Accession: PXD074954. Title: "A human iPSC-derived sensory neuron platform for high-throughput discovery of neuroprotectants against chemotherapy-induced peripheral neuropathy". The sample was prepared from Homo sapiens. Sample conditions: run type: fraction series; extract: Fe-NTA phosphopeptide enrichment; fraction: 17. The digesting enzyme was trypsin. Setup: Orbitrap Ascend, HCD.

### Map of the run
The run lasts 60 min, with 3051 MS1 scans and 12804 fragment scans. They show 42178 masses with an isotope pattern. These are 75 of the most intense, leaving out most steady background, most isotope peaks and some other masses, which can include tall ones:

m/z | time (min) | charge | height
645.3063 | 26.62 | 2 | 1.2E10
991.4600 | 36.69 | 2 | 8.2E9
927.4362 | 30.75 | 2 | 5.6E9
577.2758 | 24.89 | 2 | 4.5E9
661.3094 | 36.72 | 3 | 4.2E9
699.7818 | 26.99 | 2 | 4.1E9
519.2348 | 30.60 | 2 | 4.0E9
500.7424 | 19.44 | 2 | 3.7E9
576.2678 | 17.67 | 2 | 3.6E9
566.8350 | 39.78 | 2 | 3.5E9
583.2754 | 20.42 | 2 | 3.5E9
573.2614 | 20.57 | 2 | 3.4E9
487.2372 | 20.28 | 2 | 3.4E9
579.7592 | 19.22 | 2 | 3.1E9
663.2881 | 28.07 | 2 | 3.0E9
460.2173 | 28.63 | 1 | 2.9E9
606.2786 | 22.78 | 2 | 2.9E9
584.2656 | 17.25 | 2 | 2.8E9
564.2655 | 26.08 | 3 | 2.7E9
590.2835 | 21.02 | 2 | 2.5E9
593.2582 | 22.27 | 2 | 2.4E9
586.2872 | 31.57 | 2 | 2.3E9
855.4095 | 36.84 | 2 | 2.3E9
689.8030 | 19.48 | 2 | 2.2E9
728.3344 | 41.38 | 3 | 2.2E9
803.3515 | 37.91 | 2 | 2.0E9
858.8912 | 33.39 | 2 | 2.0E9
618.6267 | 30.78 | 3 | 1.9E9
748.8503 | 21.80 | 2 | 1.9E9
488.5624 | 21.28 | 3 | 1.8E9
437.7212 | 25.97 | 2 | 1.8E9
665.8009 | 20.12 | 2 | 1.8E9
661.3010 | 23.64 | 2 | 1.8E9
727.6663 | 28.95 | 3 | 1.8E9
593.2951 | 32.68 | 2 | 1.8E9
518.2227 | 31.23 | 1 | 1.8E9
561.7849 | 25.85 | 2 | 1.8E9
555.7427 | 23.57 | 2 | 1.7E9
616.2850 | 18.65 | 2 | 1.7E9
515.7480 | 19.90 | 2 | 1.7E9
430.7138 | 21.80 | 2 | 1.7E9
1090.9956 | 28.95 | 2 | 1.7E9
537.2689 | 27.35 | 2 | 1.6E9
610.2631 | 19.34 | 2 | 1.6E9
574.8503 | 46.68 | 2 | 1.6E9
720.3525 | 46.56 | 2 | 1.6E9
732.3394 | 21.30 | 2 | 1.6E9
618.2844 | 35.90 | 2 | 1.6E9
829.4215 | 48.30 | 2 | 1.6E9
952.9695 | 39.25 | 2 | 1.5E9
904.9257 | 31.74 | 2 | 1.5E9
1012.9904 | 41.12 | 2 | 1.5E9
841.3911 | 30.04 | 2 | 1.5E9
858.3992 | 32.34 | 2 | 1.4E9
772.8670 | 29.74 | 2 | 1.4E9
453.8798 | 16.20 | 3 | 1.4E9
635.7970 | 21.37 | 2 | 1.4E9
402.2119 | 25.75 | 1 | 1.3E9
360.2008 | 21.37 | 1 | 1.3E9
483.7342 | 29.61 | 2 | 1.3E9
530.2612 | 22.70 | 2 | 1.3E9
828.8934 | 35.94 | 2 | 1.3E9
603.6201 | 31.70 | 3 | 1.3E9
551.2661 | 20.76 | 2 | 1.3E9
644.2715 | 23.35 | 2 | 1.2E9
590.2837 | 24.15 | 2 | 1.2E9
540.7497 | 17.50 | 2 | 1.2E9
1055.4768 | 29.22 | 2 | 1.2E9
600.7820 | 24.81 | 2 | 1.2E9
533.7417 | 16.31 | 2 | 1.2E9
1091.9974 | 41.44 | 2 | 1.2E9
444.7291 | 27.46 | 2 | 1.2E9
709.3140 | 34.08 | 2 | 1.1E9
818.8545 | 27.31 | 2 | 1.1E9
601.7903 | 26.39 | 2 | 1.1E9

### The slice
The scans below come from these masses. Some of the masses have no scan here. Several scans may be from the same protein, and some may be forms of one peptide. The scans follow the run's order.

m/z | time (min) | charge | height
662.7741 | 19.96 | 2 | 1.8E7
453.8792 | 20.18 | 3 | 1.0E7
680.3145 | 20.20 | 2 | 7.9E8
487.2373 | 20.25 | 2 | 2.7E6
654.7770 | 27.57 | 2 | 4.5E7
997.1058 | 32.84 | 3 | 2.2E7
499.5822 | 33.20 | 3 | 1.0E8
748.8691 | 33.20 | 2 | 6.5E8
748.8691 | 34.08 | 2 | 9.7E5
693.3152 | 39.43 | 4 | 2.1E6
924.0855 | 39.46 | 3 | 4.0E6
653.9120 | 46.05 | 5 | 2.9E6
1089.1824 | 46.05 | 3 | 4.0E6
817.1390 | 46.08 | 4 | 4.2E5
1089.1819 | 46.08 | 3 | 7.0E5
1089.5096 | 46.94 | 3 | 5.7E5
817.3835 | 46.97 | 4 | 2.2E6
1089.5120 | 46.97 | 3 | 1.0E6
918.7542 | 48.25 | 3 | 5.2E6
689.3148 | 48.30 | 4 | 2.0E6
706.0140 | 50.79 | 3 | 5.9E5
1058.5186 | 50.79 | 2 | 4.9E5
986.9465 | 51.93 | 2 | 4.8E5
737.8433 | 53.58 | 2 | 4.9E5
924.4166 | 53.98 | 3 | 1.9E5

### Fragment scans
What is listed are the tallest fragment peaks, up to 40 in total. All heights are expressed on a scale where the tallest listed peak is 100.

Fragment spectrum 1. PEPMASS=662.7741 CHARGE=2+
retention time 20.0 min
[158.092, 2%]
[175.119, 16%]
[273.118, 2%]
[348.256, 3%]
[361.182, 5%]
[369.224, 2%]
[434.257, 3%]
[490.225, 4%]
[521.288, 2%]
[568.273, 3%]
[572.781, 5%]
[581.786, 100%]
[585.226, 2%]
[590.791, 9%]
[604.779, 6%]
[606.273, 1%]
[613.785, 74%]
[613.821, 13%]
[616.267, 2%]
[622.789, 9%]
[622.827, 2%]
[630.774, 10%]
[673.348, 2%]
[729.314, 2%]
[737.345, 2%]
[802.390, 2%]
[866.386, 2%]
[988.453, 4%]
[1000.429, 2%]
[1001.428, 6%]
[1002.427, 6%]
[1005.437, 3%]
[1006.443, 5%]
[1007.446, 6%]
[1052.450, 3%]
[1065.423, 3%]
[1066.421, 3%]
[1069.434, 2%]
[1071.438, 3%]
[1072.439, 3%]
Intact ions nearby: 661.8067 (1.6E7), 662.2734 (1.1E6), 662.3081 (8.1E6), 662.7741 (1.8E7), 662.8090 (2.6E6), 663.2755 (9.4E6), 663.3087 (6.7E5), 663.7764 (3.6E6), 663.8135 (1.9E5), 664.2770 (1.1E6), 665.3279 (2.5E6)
Top hit: (+304.21)-ESM(+15.99)S(+79.97)EADR (0.95)
Source protein: Histone-lysine N-methyltransferase EHMT1 (EHMT1, Q9H9B1)
Explained peaks: 158.092 -> y1-NH3 | 175.119 -> y1 | 273.118 -> y2-NH3 | 361.182 -> y3 | 434.257 -> b1 | 490.225 -> y4 | 521.288 -> b2 | 613.785 -> prec-H3PO4²⁺ | 630.774 -> prec-CH4SO²⁺ | 737.345 -> b4-H3PO4 | 866.386 -> b5-H3PO4 | 1052.450 -> b7-H3PO4

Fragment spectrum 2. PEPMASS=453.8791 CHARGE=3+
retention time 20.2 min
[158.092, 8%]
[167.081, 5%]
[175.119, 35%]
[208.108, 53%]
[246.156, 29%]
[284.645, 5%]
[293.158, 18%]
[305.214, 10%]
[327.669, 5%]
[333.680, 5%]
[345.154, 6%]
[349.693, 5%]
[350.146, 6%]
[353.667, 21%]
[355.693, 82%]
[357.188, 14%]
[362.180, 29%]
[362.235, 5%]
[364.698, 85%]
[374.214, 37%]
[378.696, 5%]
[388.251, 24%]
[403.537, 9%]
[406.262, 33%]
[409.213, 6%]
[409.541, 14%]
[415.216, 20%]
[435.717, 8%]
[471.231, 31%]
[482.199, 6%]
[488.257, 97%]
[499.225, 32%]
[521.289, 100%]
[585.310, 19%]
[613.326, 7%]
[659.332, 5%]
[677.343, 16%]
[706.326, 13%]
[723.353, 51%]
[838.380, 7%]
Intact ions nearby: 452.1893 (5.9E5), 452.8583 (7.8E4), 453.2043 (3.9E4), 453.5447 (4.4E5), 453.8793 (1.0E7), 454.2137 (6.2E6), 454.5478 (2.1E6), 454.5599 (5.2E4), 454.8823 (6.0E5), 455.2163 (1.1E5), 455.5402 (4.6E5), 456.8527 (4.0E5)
Top hit: (+304.21)-TDSS(+79.97)PNQAR (0.85) / (+304.21)-TDS(+79.97)SPNQAR (0.10)
Source protein: Polypyrimidine tract-binding protein 1 (PTBP1, P26599)
Explained peaks (first sequence): 158.092 -> y1-NH3 | 175.119 -> y1 | 246.156 -> y2 | 284.645 -> y5-NH3²⁺ | 293.158 -> y5²⁺ | 305.214 -> tag ion | 327.669 -> y6-H3PO4²⁺ | 357.188 -> y3-NH3 | 374.214 -> y3 | 406.262 -> b1 | 471.231 -> y4-NH3 | 488.257 -> y4 | 521.289 -> b2 | 585.310 -> y5 | 677.343 -> b4-H3PO4

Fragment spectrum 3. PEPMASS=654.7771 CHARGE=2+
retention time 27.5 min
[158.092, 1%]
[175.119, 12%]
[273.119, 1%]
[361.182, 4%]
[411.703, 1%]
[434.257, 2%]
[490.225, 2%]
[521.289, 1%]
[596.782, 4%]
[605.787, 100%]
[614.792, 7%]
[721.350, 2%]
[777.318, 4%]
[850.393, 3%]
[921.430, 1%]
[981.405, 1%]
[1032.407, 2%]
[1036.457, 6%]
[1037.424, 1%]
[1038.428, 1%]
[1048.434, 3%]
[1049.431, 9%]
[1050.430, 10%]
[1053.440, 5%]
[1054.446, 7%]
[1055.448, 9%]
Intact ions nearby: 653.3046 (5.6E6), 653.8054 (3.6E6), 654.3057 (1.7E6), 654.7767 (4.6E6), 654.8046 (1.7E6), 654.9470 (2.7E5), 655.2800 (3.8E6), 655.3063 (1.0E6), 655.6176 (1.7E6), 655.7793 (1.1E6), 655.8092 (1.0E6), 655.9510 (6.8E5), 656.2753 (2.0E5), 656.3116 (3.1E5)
Relative to scan 1, the neutral mass is about 15.99 Da lighter. Recurring here: scan 1's b1, b2, y1, y3 and y4.
Top hit: (+304.21)-ESMS(+79.97)EADR (0.95)
Source protein: Histone-lysine N-methyltransferase EHMT1 (EHMT1, Q9H9B1)
Explained peaks: 158.092 -> y1-NH3 | 175.119 -> y1 | 273.119 -> y2-NH3 | 361.182 -> y3 | 434.257 -> b1 | 490.225 -> y4 | 521.289 -> b2 | 605.787 -> prec-H3PO4²⁺ | 721.350 -> b4-H3PO4 | 777.318 -> y7-H3PO4 | 850.393 -> b5-H3PO4 | 921.430 -> b6-H3PO4 | 1036.457 -> b7-H3PO4

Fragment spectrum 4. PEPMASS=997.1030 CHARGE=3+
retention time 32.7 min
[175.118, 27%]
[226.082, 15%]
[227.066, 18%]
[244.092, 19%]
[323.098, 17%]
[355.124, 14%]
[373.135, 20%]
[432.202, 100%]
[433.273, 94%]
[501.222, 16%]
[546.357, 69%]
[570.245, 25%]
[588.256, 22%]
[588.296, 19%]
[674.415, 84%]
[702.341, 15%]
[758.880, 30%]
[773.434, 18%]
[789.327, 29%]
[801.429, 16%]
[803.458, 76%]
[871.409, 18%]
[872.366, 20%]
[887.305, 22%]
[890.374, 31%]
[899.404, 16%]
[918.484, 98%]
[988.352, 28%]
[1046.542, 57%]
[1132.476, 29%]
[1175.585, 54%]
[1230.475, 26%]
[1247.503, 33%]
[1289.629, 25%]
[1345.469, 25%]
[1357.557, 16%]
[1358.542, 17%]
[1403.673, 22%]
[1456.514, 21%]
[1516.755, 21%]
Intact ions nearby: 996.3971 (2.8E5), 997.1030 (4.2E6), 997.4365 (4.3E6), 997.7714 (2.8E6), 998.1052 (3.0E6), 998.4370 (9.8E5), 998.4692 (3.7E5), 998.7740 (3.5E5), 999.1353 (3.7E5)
Top hit: (+304.21)-QLQEDQENNLQDNQTSNSS(+79.97)PC(+57.02)R (0.98)
Source protein: PHD finger protein 3 (PHF3, Q92576)
Explained peaks: 175.118 -> y1 | 244.092 -> DQ internal | 355.124 -> QED-H2O internal | 373.135 -> QED internal | 432.202 -> y3 | 433.273 -> b1 | 501.222 -> y4-H3PO4 | 546.357 -> b2 | 588.256 -> y5-H3PO4 | 674.415 -> b3 | 789.327 -> y7-H3PO4 | 803.458 -> b4 | 887.305 -> y7 | 890.374 -> y8-H3PO4 | 918.484 -> b5 | 988.352 -> y8 | 1046.542 -> b6 | 1132.476 -> y10-H3PO4 | 1175.585 -> b7 | 1247.503 -> y11-H3PO4 | 1289.629 -> b8 | 1403.673 -> b9 | 1456.514 -> y12-NH3 | 1516.755 -> b10

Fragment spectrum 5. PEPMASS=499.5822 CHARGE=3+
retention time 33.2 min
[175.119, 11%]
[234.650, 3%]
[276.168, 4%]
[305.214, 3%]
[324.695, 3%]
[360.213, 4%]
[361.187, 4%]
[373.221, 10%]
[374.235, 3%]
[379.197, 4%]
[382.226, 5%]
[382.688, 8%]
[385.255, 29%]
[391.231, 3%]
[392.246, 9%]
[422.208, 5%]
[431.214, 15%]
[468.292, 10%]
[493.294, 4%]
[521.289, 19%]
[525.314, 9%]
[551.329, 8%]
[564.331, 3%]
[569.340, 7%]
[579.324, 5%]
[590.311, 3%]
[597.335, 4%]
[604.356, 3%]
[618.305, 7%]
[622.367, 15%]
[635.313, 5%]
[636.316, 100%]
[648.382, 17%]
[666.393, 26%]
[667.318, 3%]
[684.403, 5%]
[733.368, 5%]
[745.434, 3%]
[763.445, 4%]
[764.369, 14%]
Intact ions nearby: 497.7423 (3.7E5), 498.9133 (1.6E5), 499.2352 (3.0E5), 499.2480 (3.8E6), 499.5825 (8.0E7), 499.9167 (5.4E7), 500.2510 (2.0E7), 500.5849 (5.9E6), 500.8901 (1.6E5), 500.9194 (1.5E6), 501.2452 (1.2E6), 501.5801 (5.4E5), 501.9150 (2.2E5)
Top hit: (+304.21)-SEDPPTT(+79.97)PIR (0.95)
Source protein: TP53-binding protein 1 (TP53BP1, Q12888)
Explained peaks: 175.119 -> y1 | 234.650 -> y4-H3PO4²⁺ | 305.214 -> tag ion | 382.226 -> y7-H3PO4²⁺ | 382.688 -> y6²⁺ | 385.255 -> y3 | 392.246 -> b1 | 422.208 -> y7-H2O²⁺ | 431.214 -> y7²⁺ | 468.292 -> y4-H3PO4 | 493.294 -> a2 | 521.289 -> b2 | 569.340 -> y5-H3PO4 | 618.305 -> b3-H2O | 636.316 -> b3 | 666.393 -> y6-H3PO4 | 667.318 -> y5 | 733.368 -> b4 | 763.445 -> y7-H3PO4 | 764.369 -> y6

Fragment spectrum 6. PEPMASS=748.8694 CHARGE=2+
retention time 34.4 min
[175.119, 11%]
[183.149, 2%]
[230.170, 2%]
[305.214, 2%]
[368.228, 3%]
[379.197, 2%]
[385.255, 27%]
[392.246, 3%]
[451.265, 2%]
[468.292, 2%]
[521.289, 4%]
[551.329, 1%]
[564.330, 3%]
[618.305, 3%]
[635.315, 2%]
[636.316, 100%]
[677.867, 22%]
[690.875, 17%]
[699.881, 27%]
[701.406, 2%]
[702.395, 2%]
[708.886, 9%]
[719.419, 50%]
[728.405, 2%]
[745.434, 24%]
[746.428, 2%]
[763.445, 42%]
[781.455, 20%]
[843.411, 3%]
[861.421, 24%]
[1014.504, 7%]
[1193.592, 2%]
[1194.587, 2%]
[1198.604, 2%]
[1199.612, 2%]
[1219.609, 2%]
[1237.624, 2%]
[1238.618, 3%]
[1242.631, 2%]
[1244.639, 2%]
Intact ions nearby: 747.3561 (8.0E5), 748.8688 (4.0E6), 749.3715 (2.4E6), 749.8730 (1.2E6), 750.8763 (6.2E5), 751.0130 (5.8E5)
The same neutral mass as scan 5, at another charge. The peaks in common include scan 5's b1, b2, b3, y1 and y3.
Top hit: (+304.21)-SEDPPTT(+79.97)PIR (0.95)
Source protein: TP53-binding protein 1 (TP53BP1, Q12888)
Explained peaks: 175.119 -> y1 | 305.214 -> tag ion | 368.228 -> y3-NH3 | 385.255 -> y3 | 392.246 -> b1 | 468.292 -> y4-H3PO4 | 521.289 -> b2 | 618.305 -> b3-H2O | 636.316 -> b3 | 699.881 -> prec-H3PO4²⁺ | 763.445 -> y7-H3PO4 | 843.411 -> y7-H2O | 861.421 -> y7 | 1014.504 -> b7-H3PO4

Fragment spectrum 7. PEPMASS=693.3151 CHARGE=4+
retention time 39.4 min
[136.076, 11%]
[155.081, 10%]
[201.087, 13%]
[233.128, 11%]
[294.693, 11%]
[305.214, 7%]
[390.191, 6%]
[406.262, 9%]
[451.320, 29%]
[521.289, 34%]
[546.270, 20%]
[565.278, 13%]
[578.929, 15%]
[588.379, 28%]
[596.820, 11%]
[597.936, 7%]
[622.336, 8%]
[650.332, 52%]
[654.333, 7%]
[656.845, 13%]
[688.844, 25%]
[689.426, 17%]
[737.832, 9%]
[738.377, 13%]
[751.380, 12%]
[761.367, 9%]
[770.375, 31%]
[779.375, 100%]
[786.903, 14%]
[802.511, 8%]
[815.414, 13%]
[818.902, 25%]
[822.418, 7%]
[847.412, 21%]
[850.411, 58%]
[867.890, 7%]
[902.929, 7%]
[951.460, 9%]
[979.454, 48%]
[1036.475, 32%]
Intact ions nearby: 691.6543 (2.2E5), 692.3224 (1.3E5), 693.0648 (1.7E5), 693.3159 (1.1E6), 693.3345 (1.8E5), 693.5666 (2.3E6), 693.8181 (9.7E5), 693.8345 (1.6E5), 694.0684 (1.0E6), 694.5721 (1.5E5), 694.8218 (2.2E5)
Top hit: (+304.21)-TDEEAEGPYS(+79.97)DNEM(+15.99)LTHK(+304.21) (0.99)
Source protein: Receptor expression-enhancing protein 3 (REEP3, Q6NUK4)
Explained peaks: 136.076 -> imm. Y | 155.081 -> GP internal | 201.087 -> EA internal | 294.693 -> y2²⁺ | 305.214 -> tag ion | 406.262 -> b1 | 451.320 -> y1 | 521.289 -> b2 | 578.929 -> y11³⁺ | 588.379 -> y2 | 596.820 -> y7²⁺ | 597.936 -> y12³⁺ | 622.336 -> a3 | 650.332 -> b3 | 654.333 -> y8²⁺ | 688.844 -> y9-H3PO4²⁺ | 689.426 -> y3 | 737.832 -> y9²⁺ | 751.380 -> a4 | 761.367 -> b4-H2O | 770.375 -> y10-H3PO4²⁺ | 779.375 -> b4 | 802.511 -> y4 | 818.902 -> y11-H3PO4²⁺ | 822.418 -> a5 | 847.412 -> y12-H3PO4²⁺ | 850.411 -> b5 | 867.890 -> y11²⁺ | 951.460 -> a6 | 979.454 -> b6 | 1036.475 -> b7

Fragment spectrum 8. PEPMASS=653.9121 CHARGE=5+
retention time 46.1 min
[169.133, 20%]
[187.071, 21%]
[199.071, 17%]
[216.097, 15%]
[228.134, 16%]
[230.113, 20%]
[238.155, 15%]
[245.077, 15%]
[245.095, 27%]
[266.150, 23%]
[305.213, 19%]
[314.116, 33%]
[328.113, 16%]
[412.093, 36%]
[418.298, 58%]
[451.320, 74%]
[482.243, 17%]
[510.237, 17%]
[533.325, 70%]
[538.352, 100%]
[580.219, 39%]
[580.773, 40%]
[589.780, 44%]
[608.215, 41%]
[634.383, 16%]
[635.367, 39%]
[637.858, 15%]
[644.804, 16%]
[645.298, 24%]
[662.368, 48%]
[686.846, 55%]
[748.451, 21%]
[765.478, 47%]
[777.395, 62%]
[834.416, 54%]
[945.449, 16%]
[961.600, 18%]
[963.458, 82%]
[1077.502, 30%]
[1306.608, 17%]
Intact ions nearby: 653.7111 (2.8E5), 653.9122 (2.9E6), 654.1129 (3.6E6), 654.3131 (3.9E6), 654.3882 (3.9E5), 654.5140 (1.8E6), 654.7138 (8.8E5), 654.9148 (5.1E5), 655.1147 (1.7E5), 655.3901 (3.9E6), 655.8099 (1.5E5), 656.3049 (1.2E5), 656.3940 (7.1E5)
Top hit: (+304.21)-IDEDGENTQIEDTEPM(+15.99)S(+79.97)PVLNSK(+304.21) (0.98)
Source protein: TP53-binding protein 1 (TP53BP1, Q12888)
Explained peaks: 187.071 -> GE internal | 216.097 -> NT internal | 228.134 -> LN internal | 230.113 -> TQ internal | 245.077 -> DE internal | 245.095 -> PM(+15.99) internal | 305.213 -> tag ion | 412.093 -> PM(+15.99)S(+79.97) internal | 418.298 -> b1 | 451.320 -> y1 | 533.325 -> b2 | 538.352 -> y2 | 608.215 -> PM(+15.99)S(+79.97)PV internal | 634.383 -> y3-H2O | 635.367 -> y3-NH3 | 637.858 -> y9-H3PO4²⁺ | 662.368 -> b3 | 686.846 -> y9²⁺ | 748.451 -> y4-NH3 | 765.478 -> y4 | 777.395 -> b4 | 834.416 -> b5 | 945.449 -> b6-H2O | 961.600 -> y6 | 963.458 -> b6 | 1077.502 -> b7 | 1306.608 -> b9

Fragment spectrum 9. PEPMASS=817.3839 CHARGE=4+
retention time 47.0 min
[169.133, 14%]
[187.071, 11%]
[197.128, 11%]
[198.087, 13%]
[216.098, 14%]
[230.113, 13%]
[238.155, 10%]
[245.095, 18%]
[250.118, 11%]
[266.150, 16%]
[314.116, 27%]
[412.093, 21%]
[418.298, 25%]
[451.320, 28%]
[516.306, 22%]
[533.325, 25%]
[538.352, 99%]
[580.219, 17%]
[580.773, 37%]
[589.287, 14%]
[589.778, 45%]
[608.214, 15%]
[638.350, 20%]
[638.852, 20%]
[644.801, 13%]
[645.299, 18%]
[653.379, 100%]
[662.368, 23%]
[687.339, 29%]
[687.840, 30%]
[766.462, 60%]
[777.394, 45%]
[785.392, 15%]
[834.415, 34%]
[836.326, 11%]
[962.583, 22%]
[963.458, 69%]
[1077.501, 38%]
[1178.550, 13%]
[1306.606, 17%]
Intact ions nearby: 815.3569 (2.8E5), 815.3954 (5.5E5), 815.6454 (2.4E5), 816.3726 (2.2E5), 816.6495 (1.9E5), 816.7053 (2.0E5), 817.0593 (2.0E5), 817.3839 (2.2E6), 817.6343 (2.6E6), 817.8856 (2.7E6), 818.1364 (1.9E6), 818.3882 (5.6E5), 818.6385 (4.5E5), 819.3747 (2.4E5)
Compared with scan 8, this peptide measures about 0.98 Da heavier. Shared peaks include that scan's b3, b4, b5, b6, b7, b9, y1 and y2. Moved by the same mass: that scan's y4 to 766.462, y6 to 962.583.
Top hit: (+304.21)-IDEDGENTQIEDT(+79.97)EPM(+15.99)SPVLN(+0.98)SK(+304.21) (0.90)
Source protein: TP53-binding protein 1 (TP53BP1, Q12888)
Explained peaks: 169.133 -> PV-CO internal | 187.071 -> GE internal | 197.128 -> PV internal | 198.087 -> NT-H2O internal | 216.098 -> NT internal | 230.113 -> TQ internal | 245.095 -> PM(+15.99) internal | 418.298 -> b1 | 451.320 -> y1 | 516.306 -> y7-H2O²⁺ | 533.325 -> b2 | 538.352 -> y2 | 638.350 -> y9-H2O²⁺ | 638.852 -> y9-H2O²⁺ M+1 | 653.379 -> y3 | 662.368 -> b3 | 766.462 -> y4 | 777.394 -> b4 | 834.415 -> b5 | 962.583 -> y6 | 963.458 -> b6 | 1077.501 -> b7 | 1178.550 -> b8 | 1306.606 -> b9

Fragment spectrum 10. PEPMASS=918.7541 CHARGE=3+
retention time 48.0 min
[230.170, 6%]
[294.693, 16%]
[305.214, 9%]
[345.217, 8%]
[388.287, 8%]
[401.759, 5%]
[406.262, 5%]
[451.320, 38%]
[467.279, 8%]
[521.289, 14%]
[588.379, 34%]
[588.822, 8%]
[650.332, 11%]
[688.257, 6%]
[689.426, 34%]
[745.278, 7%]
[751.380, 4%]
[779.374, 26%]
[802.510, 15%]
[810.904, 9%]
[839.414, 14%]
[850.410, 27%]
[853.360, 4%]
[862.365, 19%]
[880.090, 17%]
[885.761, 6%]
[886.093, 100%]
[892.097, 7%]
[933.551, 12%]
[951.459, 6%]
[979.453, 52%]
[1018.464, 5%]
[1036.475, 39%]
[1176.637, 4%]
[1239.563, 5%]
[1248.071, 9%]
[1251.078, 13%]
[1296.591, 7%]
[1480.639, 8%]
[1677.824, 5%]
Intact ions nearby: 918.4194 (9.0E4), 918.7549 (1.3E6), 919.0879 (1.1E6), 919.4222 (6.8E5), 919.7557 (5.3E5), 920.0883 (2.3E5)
Relative to scan 7, this peptide measures about 15.99 Da lighter. Shared peaks include that scan's b5, b6, b7, y1, y2, y2²⁺, y3 and y4. Shifted by that mass, divided by the ion's charge: that scan's y7²⁺ to 588.822.
Top hit: (+304.21)-TDEEAEGPYS(+79.97)DNEMLTHK(+304.21) (0.99)
Source protein: Receptor expression-enhancing protein 3 (REEP3, Q6NUK4)
Explained peaks: 294.693 -> y2²⁺ | 305.214 -> tag ion | 345.217 -> y3²⁺ | 401.759 -> y4²⁺ | 406.262 -> b1 | 451.320 -> y1 | 467.279 -> y5²⁺ | 521.289 -> b2 | 588.379 -> y2 | 588.822 -> y7²⁺ | 650.332 -> b3 | 689.426 -> y3 | 751.380 -> a4 | 779.374 -> b4 | 802.510 -> y4 | 810.904 -> y11-H3PO4²⁺ | 839.414 -> y12-H3PO4²⁺ | 850.410 -> b5 | 886.093 -> prec-H3PO4³⁺ | 933.551 -> y5 | 951.459 -> a6 | 979.453 -> b6 | 1018.464 -> b7-H2O | 1036.475 -> b7 | 1176.637 -> y7 | 1296.591 -> b9 | 1480.639 -> b11-H3PO4 | 1677.824 -> y12-H3PO4

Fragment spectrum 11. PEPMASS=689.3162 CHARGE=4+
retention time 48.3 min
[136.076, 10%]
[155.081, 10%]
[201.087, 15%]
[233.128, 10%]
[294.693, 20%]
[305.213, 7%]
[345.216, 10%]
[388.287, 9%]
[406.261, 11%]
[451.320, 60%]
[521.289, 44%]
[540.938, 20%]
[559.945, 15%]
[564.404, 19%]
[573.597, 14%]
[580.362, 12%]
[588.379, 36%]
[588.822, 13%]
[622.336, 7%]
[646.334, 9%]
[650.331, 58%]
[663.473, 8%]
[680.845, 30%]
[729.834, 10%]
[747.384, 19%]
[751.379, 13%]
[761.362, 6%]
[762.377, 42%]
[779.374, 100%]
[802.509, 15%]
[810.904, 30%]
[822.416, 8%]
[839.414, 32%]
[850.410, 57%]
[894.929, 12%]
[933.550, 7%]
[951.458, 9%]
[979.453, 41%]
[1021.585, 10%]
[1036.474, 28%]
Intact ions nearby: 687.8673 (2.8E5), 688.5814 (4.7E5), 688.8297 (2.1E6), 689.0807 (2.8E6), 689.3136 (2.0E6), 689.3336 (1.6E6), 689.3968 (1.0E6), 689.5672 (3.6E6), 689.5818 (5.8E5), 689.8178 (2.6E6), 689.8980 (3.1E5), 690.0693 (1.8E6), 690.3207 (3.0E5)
The same neutral mass as scan 10, at another charge and at about the same time. Shared peaks include that scan's b7, y1, y2, y2²⁺, y3²⁺, y4, y5 and y7²⁺.
Top hit: (+304.21)-TDEEAEGPYS(+79.97)DNEMLTHK(+304.21) (0.99)
Source protein: Receptor expression-enhancing protein 3 (REEP3, Q6NUK4)
Explained peaks: 136.076 -> imm. Y | 155.081 -> GP internal | 201.087 -> EA internal | 294.693 -> y2²⁺ | 305.213 -> tag ion | 345.216 -> y3²⁺ | 406.261 -> b1 | 451.320 -> y1 | 521.289 -> b2 | 573.597 -> y11³⁺ | 588.379 -> y2 | 588.822 -> y7²⁺ | 622.336 -> a3 | 646.334 -> y8²⁺ | 650.331 -> b3 | 680.845 -> y9-H3PO4²⁺ | 729.834 -> y9²⁺ | 751.379 -> a4 | 761.362 -> b4-H2O | 762.377 -> y10-H3PO4²⁺ | 779.374 -> b4 | 802.509 -> y4 | 810.904 -> y11-H3PO4²⁺ | 822.416 -> a5 | 839.414 -> y12-H3PO4²⁺ | 850.410 -> b5 | 933.550 -> y5 | 951.458 -> a6 | 979.453 -> b6 | 1036.474 -> b7

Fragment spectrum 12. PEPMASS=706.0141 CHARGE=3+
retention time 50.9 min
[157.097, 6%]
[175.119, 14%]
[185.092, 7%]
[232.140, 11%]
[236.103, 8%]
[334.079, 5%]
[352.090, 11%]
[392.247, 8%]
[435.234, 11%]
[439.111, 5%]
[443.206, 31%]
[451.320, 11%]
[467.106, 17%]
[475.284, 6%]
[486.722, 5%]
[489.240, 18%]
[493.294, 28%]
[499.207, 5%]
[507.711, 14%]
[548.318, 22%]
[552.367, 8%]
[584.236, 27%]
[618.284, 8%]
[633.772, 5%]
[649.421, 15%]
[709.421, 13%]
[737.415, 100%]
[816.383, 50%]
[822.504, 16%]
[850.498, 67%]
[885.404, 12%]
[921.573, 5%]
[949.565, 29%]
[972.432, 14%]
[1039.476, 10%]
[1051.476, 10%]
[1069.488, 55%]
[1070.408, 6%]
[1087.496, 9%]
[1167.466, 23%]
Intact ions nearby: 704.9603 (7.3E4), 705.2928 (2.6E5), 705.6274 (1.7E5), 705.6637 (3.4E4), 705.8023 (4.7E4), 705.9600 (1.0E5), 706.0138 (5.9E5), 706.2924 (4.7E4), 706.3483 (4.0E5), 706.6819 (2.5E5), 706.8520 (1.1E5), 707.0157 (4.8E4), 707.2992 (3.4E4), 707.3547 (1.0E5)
Top hit: (+304.21)-STPFIVPSS(+79.97)PTEQEGR (0.98)
Source protein: TP53-binding protein 1 (TP53BP1, Q12888)
Explained peaks: 157.097 -> PS-CO internal | 175.119 -> y1 | 185.092 -> PS internal | 232.140 -> y2 | 334.079 -> PSS(+79.97)-H2O internal | 352.090 -> PSS(+79.97) internal | 392.247 -> b1 | 443.206 -> y8-H3PO4²⁺ | 475.284 -> b2-H2O | 486.722 -> y9-H3PO4²⁺ | 489.240 -> y4 | 493.294 -> b2 | 584.236 -> y10²⁺ | 618.284 -> y5 | 633.772 -> y11²⁺ | 709.421 -> a4 | 737.415 -> b4 | 816.383 -> y7 | 822.504 -> a5 | 850.498 -> b5 | 885.404 -> y8-H3PO4 | 921.573 -> a6 | 949.565 -> b6 | 972.432 -> y9-H3PO4 | 1069.488 -> y10-H3PO4 | 1070.408 -> y9 | 1167.466 -> y10

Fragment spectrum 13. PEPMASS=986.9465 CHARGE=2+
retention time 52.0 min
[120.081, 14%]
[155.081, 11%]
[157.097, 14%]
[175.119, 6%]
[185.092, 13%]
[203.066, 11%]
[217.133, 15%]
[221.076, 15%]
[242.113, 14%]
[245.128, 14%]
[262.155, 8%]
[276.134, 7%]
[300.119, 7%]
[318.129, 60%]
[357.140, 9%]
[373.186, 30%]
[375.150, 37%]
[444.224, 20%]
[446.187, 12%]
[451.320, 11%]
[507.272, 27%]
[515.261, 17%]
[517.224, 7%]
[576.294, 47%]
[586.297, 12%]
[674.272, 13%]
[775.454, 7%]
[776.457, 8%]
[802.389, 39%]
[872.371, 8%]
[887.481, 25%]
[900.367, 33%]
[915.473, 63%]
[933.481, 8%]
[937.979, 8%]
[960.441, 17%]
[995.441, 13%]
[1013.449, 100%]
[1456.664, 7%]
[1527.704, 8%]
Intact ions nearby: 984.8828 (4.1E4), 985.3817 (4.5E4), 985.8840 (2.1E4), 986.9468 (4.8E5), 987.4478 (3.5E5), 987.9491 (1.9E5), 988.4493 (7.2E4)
Top hit: (+304.21)-SDS(+79.97)PEIPFQAAAGPSD (0.99)
Source protein: TP53-binding protein 1 (TP53BP1, Q12888)
Explained peaks: 120.081 -> imm. F | 155.081 -> GP internal | 157.097 -> PS-CO internal | 185.092 -> PS internal | 203.066 -> y2-H2O | 217.133 -> PF-CO internal | 221.076 -> y2 | 242.113 -> GPS internal | 245.128 -> PF internal | 276.134 -> FQ internal | 300.119 -> y3-H2O | 318.129 -> y3 | 357.140 -> y4-H2O | 373.186 -> PFQ internal | 375.150 -> y4 | 444.224 -> PFQA internal | 446.187 -> y5 | 507.272 -> b2 | 515.261 -> PFQAA internal | 517.224 -> y6 | 576.294 -> b3-H3PO4 | 586.297 -> PFQAAA internal | 674.272 -> b3 | 802.389 -> b5-H3PO4 | 872.371 -> a5 | 900.367 -> b5 | 915.473 -> b6-H3PO4 | 960.441 -> y10 | 995.441 -> b6-H2O | 1013.449 -> b6 | 1456.664 -> b10 | 1527.704 -> b11

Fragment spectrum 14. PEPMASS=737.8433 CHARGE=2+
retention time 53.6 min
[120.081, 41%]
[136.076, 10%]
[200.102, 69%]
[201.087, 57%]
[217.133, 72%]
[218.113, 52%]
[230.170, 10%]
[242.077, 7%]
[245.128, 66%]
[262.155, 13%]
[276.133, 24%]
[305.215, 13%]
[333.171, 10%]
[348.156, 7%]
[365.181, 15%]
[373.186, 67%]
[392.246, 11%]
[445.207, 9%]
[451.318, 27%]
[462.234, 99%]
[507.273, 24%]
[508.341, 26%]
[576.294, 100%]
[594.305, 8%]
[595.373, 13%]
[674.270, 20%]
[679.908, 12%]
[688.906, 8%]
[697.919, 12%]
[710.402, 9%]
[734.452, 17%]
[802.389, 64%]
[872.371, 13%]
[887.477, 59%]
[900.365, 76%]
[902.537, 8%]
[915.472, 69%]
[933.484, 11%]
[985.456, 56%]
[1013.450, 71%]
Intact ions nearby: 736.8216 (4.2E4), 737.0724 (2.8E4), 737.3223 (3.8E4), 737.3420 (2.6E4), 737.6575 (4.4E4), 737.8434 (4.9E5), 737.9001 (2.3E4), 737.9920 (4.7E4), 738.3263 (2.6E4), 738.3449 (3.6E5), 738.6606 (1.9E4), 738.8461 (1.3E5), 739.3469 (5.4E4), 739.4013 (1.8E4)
Against scan 13, the neutral mass is about 498.21 Da lighter. Shared peaks include that scan's b2, b3, b5 and b6. Moved by the same mass: scan 13's y10 to 462.234 (y4 here).
Top hit: (+304.21)-SDS(+79.97)PEIPFQA (0.99)
Source protein: TP53-binding protein 1 (TP53BP1, Q12888)
Explained peaks: 120.081 -> imm. F | 200.102 -> y2-H2O | 201.087 -> y2-NH3 | 217.133 -> PF-CO internal | 218.113 -> y2 | 245.128 -> PF internal | 276.133 -> FQ internal | 305.215 -> tag ion | 348.156 -> y3-NH3 | 365.181 -> y3 | 373.186 -> PFQ internal | 392.246 -> b1 | 445.207 -> y4-NH3 | 462.234 -> y4 | 507.273 -> b2 | 576.294 -> b3-H3PO4 | 674.270 -> b3 | 802.389 -> b5-H3PO4 | 872.371 -> a5 | 900.365 -> b5 | 915.472 -> b6-H3PO4 | 985.456 -> y9-H3PO4 | 1013.450 -> b6

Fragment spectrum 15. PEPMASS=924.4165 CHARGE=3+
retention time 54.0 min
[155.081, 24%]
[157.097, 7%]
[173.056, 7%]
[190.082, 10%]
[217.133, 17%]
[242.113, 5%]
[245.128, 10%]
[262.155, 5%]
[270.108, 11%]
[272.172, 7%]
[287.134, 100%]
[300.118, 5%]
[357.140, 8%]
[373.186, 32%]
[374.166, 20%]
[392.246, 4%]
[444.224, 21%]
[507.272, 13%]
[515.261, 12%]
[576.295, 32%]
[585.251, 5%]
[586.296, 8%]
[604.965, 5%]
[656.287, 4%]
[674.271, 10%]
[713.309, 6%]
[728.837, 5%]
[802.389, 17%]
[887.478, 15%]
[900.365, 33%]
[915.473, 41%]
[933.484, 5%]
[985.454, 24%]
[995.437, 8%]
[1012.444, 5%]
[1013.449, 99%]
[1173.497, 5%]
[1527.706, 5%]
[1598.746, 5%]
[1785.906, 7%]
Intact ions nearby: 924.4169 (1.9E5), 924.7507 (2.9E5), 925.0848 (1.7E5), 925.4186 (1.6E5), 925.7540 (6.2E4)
Against scan 13, the neutral mass is about 798.35 Da heavier. The peaks in common include scan 13's b2, b3, b5, b6 and b11. Moved by the same mass: that scan's y4 to 1173.497 (y13 here).
Top hit: (+304.21)-SDS(+79.97)PEIPFQAAAGPSDGLDASSPGN (0.90)
Source protein: TP53-binding protein 1 (TP53BP1, Q12888)
Explained peaks: 155.081 -> GP internal | 173.056 -> y2-NH3 | 190.082 -> y2 | 217.133 -> PF-CO internal | 242.113 -> GPS internal | 245.128 -> PF internal | 270.108 -> y3-NH3 | 287.134 -> y3 | 300.118 -> PSD internal | 357.140 -> y4-NH3 | 373.186 -> PFQ internal | 374.166 -> y4 | 392.246 -> b1 | 444.224 -> PFQA internal | 507.272 -> b2 | 515.261 -> PFQAA internal | 576.295 -> b3-H3PO4 | 585.251 -> PSDGLD internal | 586.296 -> PFQAAA internal | 674.271 -> b3 | 802.389 -> b5-H3PO4 | 900.365 -> b5 | 915.473 -> b6-H3PO4 | 985.454 -> a6 | 995.437 -> b6-H2O | 1013.449 -> b6 | 1173.497 -> y13 | 1527.706 -> b11 | 1598.746 -> b12

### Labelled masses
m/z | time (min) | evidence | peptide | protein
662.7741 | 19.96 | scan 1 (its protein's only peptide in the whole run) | (+304.21)-ESM(+15.99)S(+79.97)EADR | EHMT1 (rests on one peptide)
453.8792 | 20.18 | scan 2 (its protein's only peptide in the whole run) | (+304.21)-TDSS(+79.97)PNQAR (site uncertain) | PTBP1 (rests on one peptide)
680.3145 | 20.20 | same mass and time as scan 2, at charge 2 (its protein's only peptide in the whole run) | (+304.21)-TDSS(+79.97)PNQAR (site uncertain) | PTBP1 (rests on one peptide)
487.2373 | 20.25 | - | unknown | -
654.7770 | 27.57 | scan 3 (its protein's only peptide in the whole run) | (+304.21)-ESMS(+79.97)EADR | EHMT1 (rests on one peptide)
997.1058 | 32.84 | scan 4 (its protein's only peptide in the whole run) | (+304.21)-QLQEDQENNLQDNQTSNSS(+79.97)PC(+57.02)R | PHF3 (rests on one peptide)
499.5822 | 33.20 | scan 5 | (+304.21)-SEDPPTT(+79.97)PIR | TP53BP1
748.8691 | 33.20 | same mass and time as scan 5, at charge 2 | (+304.21)-SEDPPTT(+79.97)PIR | TP53BP1
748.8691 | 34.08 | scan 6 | (+304.21)-SEDPPTT(+79.97)PIR | TP53BP1
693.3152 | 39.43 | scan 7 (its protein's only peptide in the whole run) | (+304.21)-TDEEAEGPYS(+79.97)DNEM(+15.99)LTHK(+304.21) | REEP3 (rests on one peptide)
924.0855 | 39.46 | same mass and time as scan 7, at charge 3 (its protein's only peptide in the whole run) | (+304.21)-TDEEAEGPYS(+79.97)DNEM(+15.99)LTHK(+304.21) | REEP3 (rests on one peptide)
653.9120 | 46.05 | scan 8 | (+304.21)-IDEDGENTQIEDTEPM(+15.99)S(+79.97)PVLNSK(+304.21) | TP53BP1
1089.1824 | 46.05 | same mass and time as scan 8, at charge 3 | (+304.21)-IDEDGENTQIEDTEPM(+15.99)S(+79.97)PVLNSK(+304.21) | TP53BP1
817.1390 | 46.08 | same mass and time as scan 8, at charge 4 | (+304.21)-IDEDGENTQIEDTEPM(+15.99)S(+79.97)PVLNSK(+304.21) | TP53BP1
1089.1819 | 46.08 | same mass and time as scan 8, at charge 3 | (+304.21)-IDEDGENTQIEDTEPM(+15.99)S(+79.97)PVLNSK(+304.21) | TP53BP1
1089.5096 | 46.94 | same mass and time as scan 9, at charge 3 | (+304.21)-IDEDGENTQIEDT(+79.97)EPM(+15.99)SPVLN(+0.98)SK(+304.21) | TP53BP1
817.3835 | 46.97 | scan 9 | (+304.21)-IDEDGENTQIEDT(+79.97)EPM(+15.99)SPVLN(+0.98)SK(+304.21) | TP53BP1
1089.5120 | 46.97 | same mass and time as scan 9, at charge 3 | (+304.21)-IDEDGENTQIEDT(+79.97)EPM(+15.99)SPVLN(+0.98)SK(+304.21) | TP53BP1
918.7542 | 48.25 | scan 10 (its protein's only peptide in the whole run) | (+304.21)-TDEEAEGPYS(+79.97)DNEMLTHK(+304.21) | REEP3 (rests on one peptide)
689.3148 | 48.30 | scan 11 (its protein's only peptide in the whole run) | (+304.21)-TDEEAEGPYS(+79.97)DNEMLTHK(+304.21) | REEP3 (rests on one peptide)
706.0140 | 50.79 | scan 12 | (+304.21)-STPFIVPSS(+79.97)PTEQEGR | TP53BP1
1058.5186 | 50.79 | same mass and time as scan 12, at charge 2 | (+304.21)-STPFIVPSS(+79.97)PTEQEGR | TP53BP1
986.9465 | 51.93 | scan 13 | (+304.21)-SDS(+79.97)PEIPFQAAAGPSD | TP53BP1
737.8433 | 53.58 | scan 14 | (+304.21)-SDS(+79.97)PEIPFQA | TP53BP1
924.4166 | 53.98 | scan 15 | (+304.21)-SDS(+79.97)PEIPFQAAAGPSDGLDASSPGN | TP53BP1

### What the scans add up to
- Scans 5, 6, 8, 9, 12, 13, 14 and 15: 6 peptides of TP53-binding protein 1 (TP53BP1, Q12888). These scans cover residues 372-387, 536-558, 1050-1059 and 1460-1484 of its 1972 residues.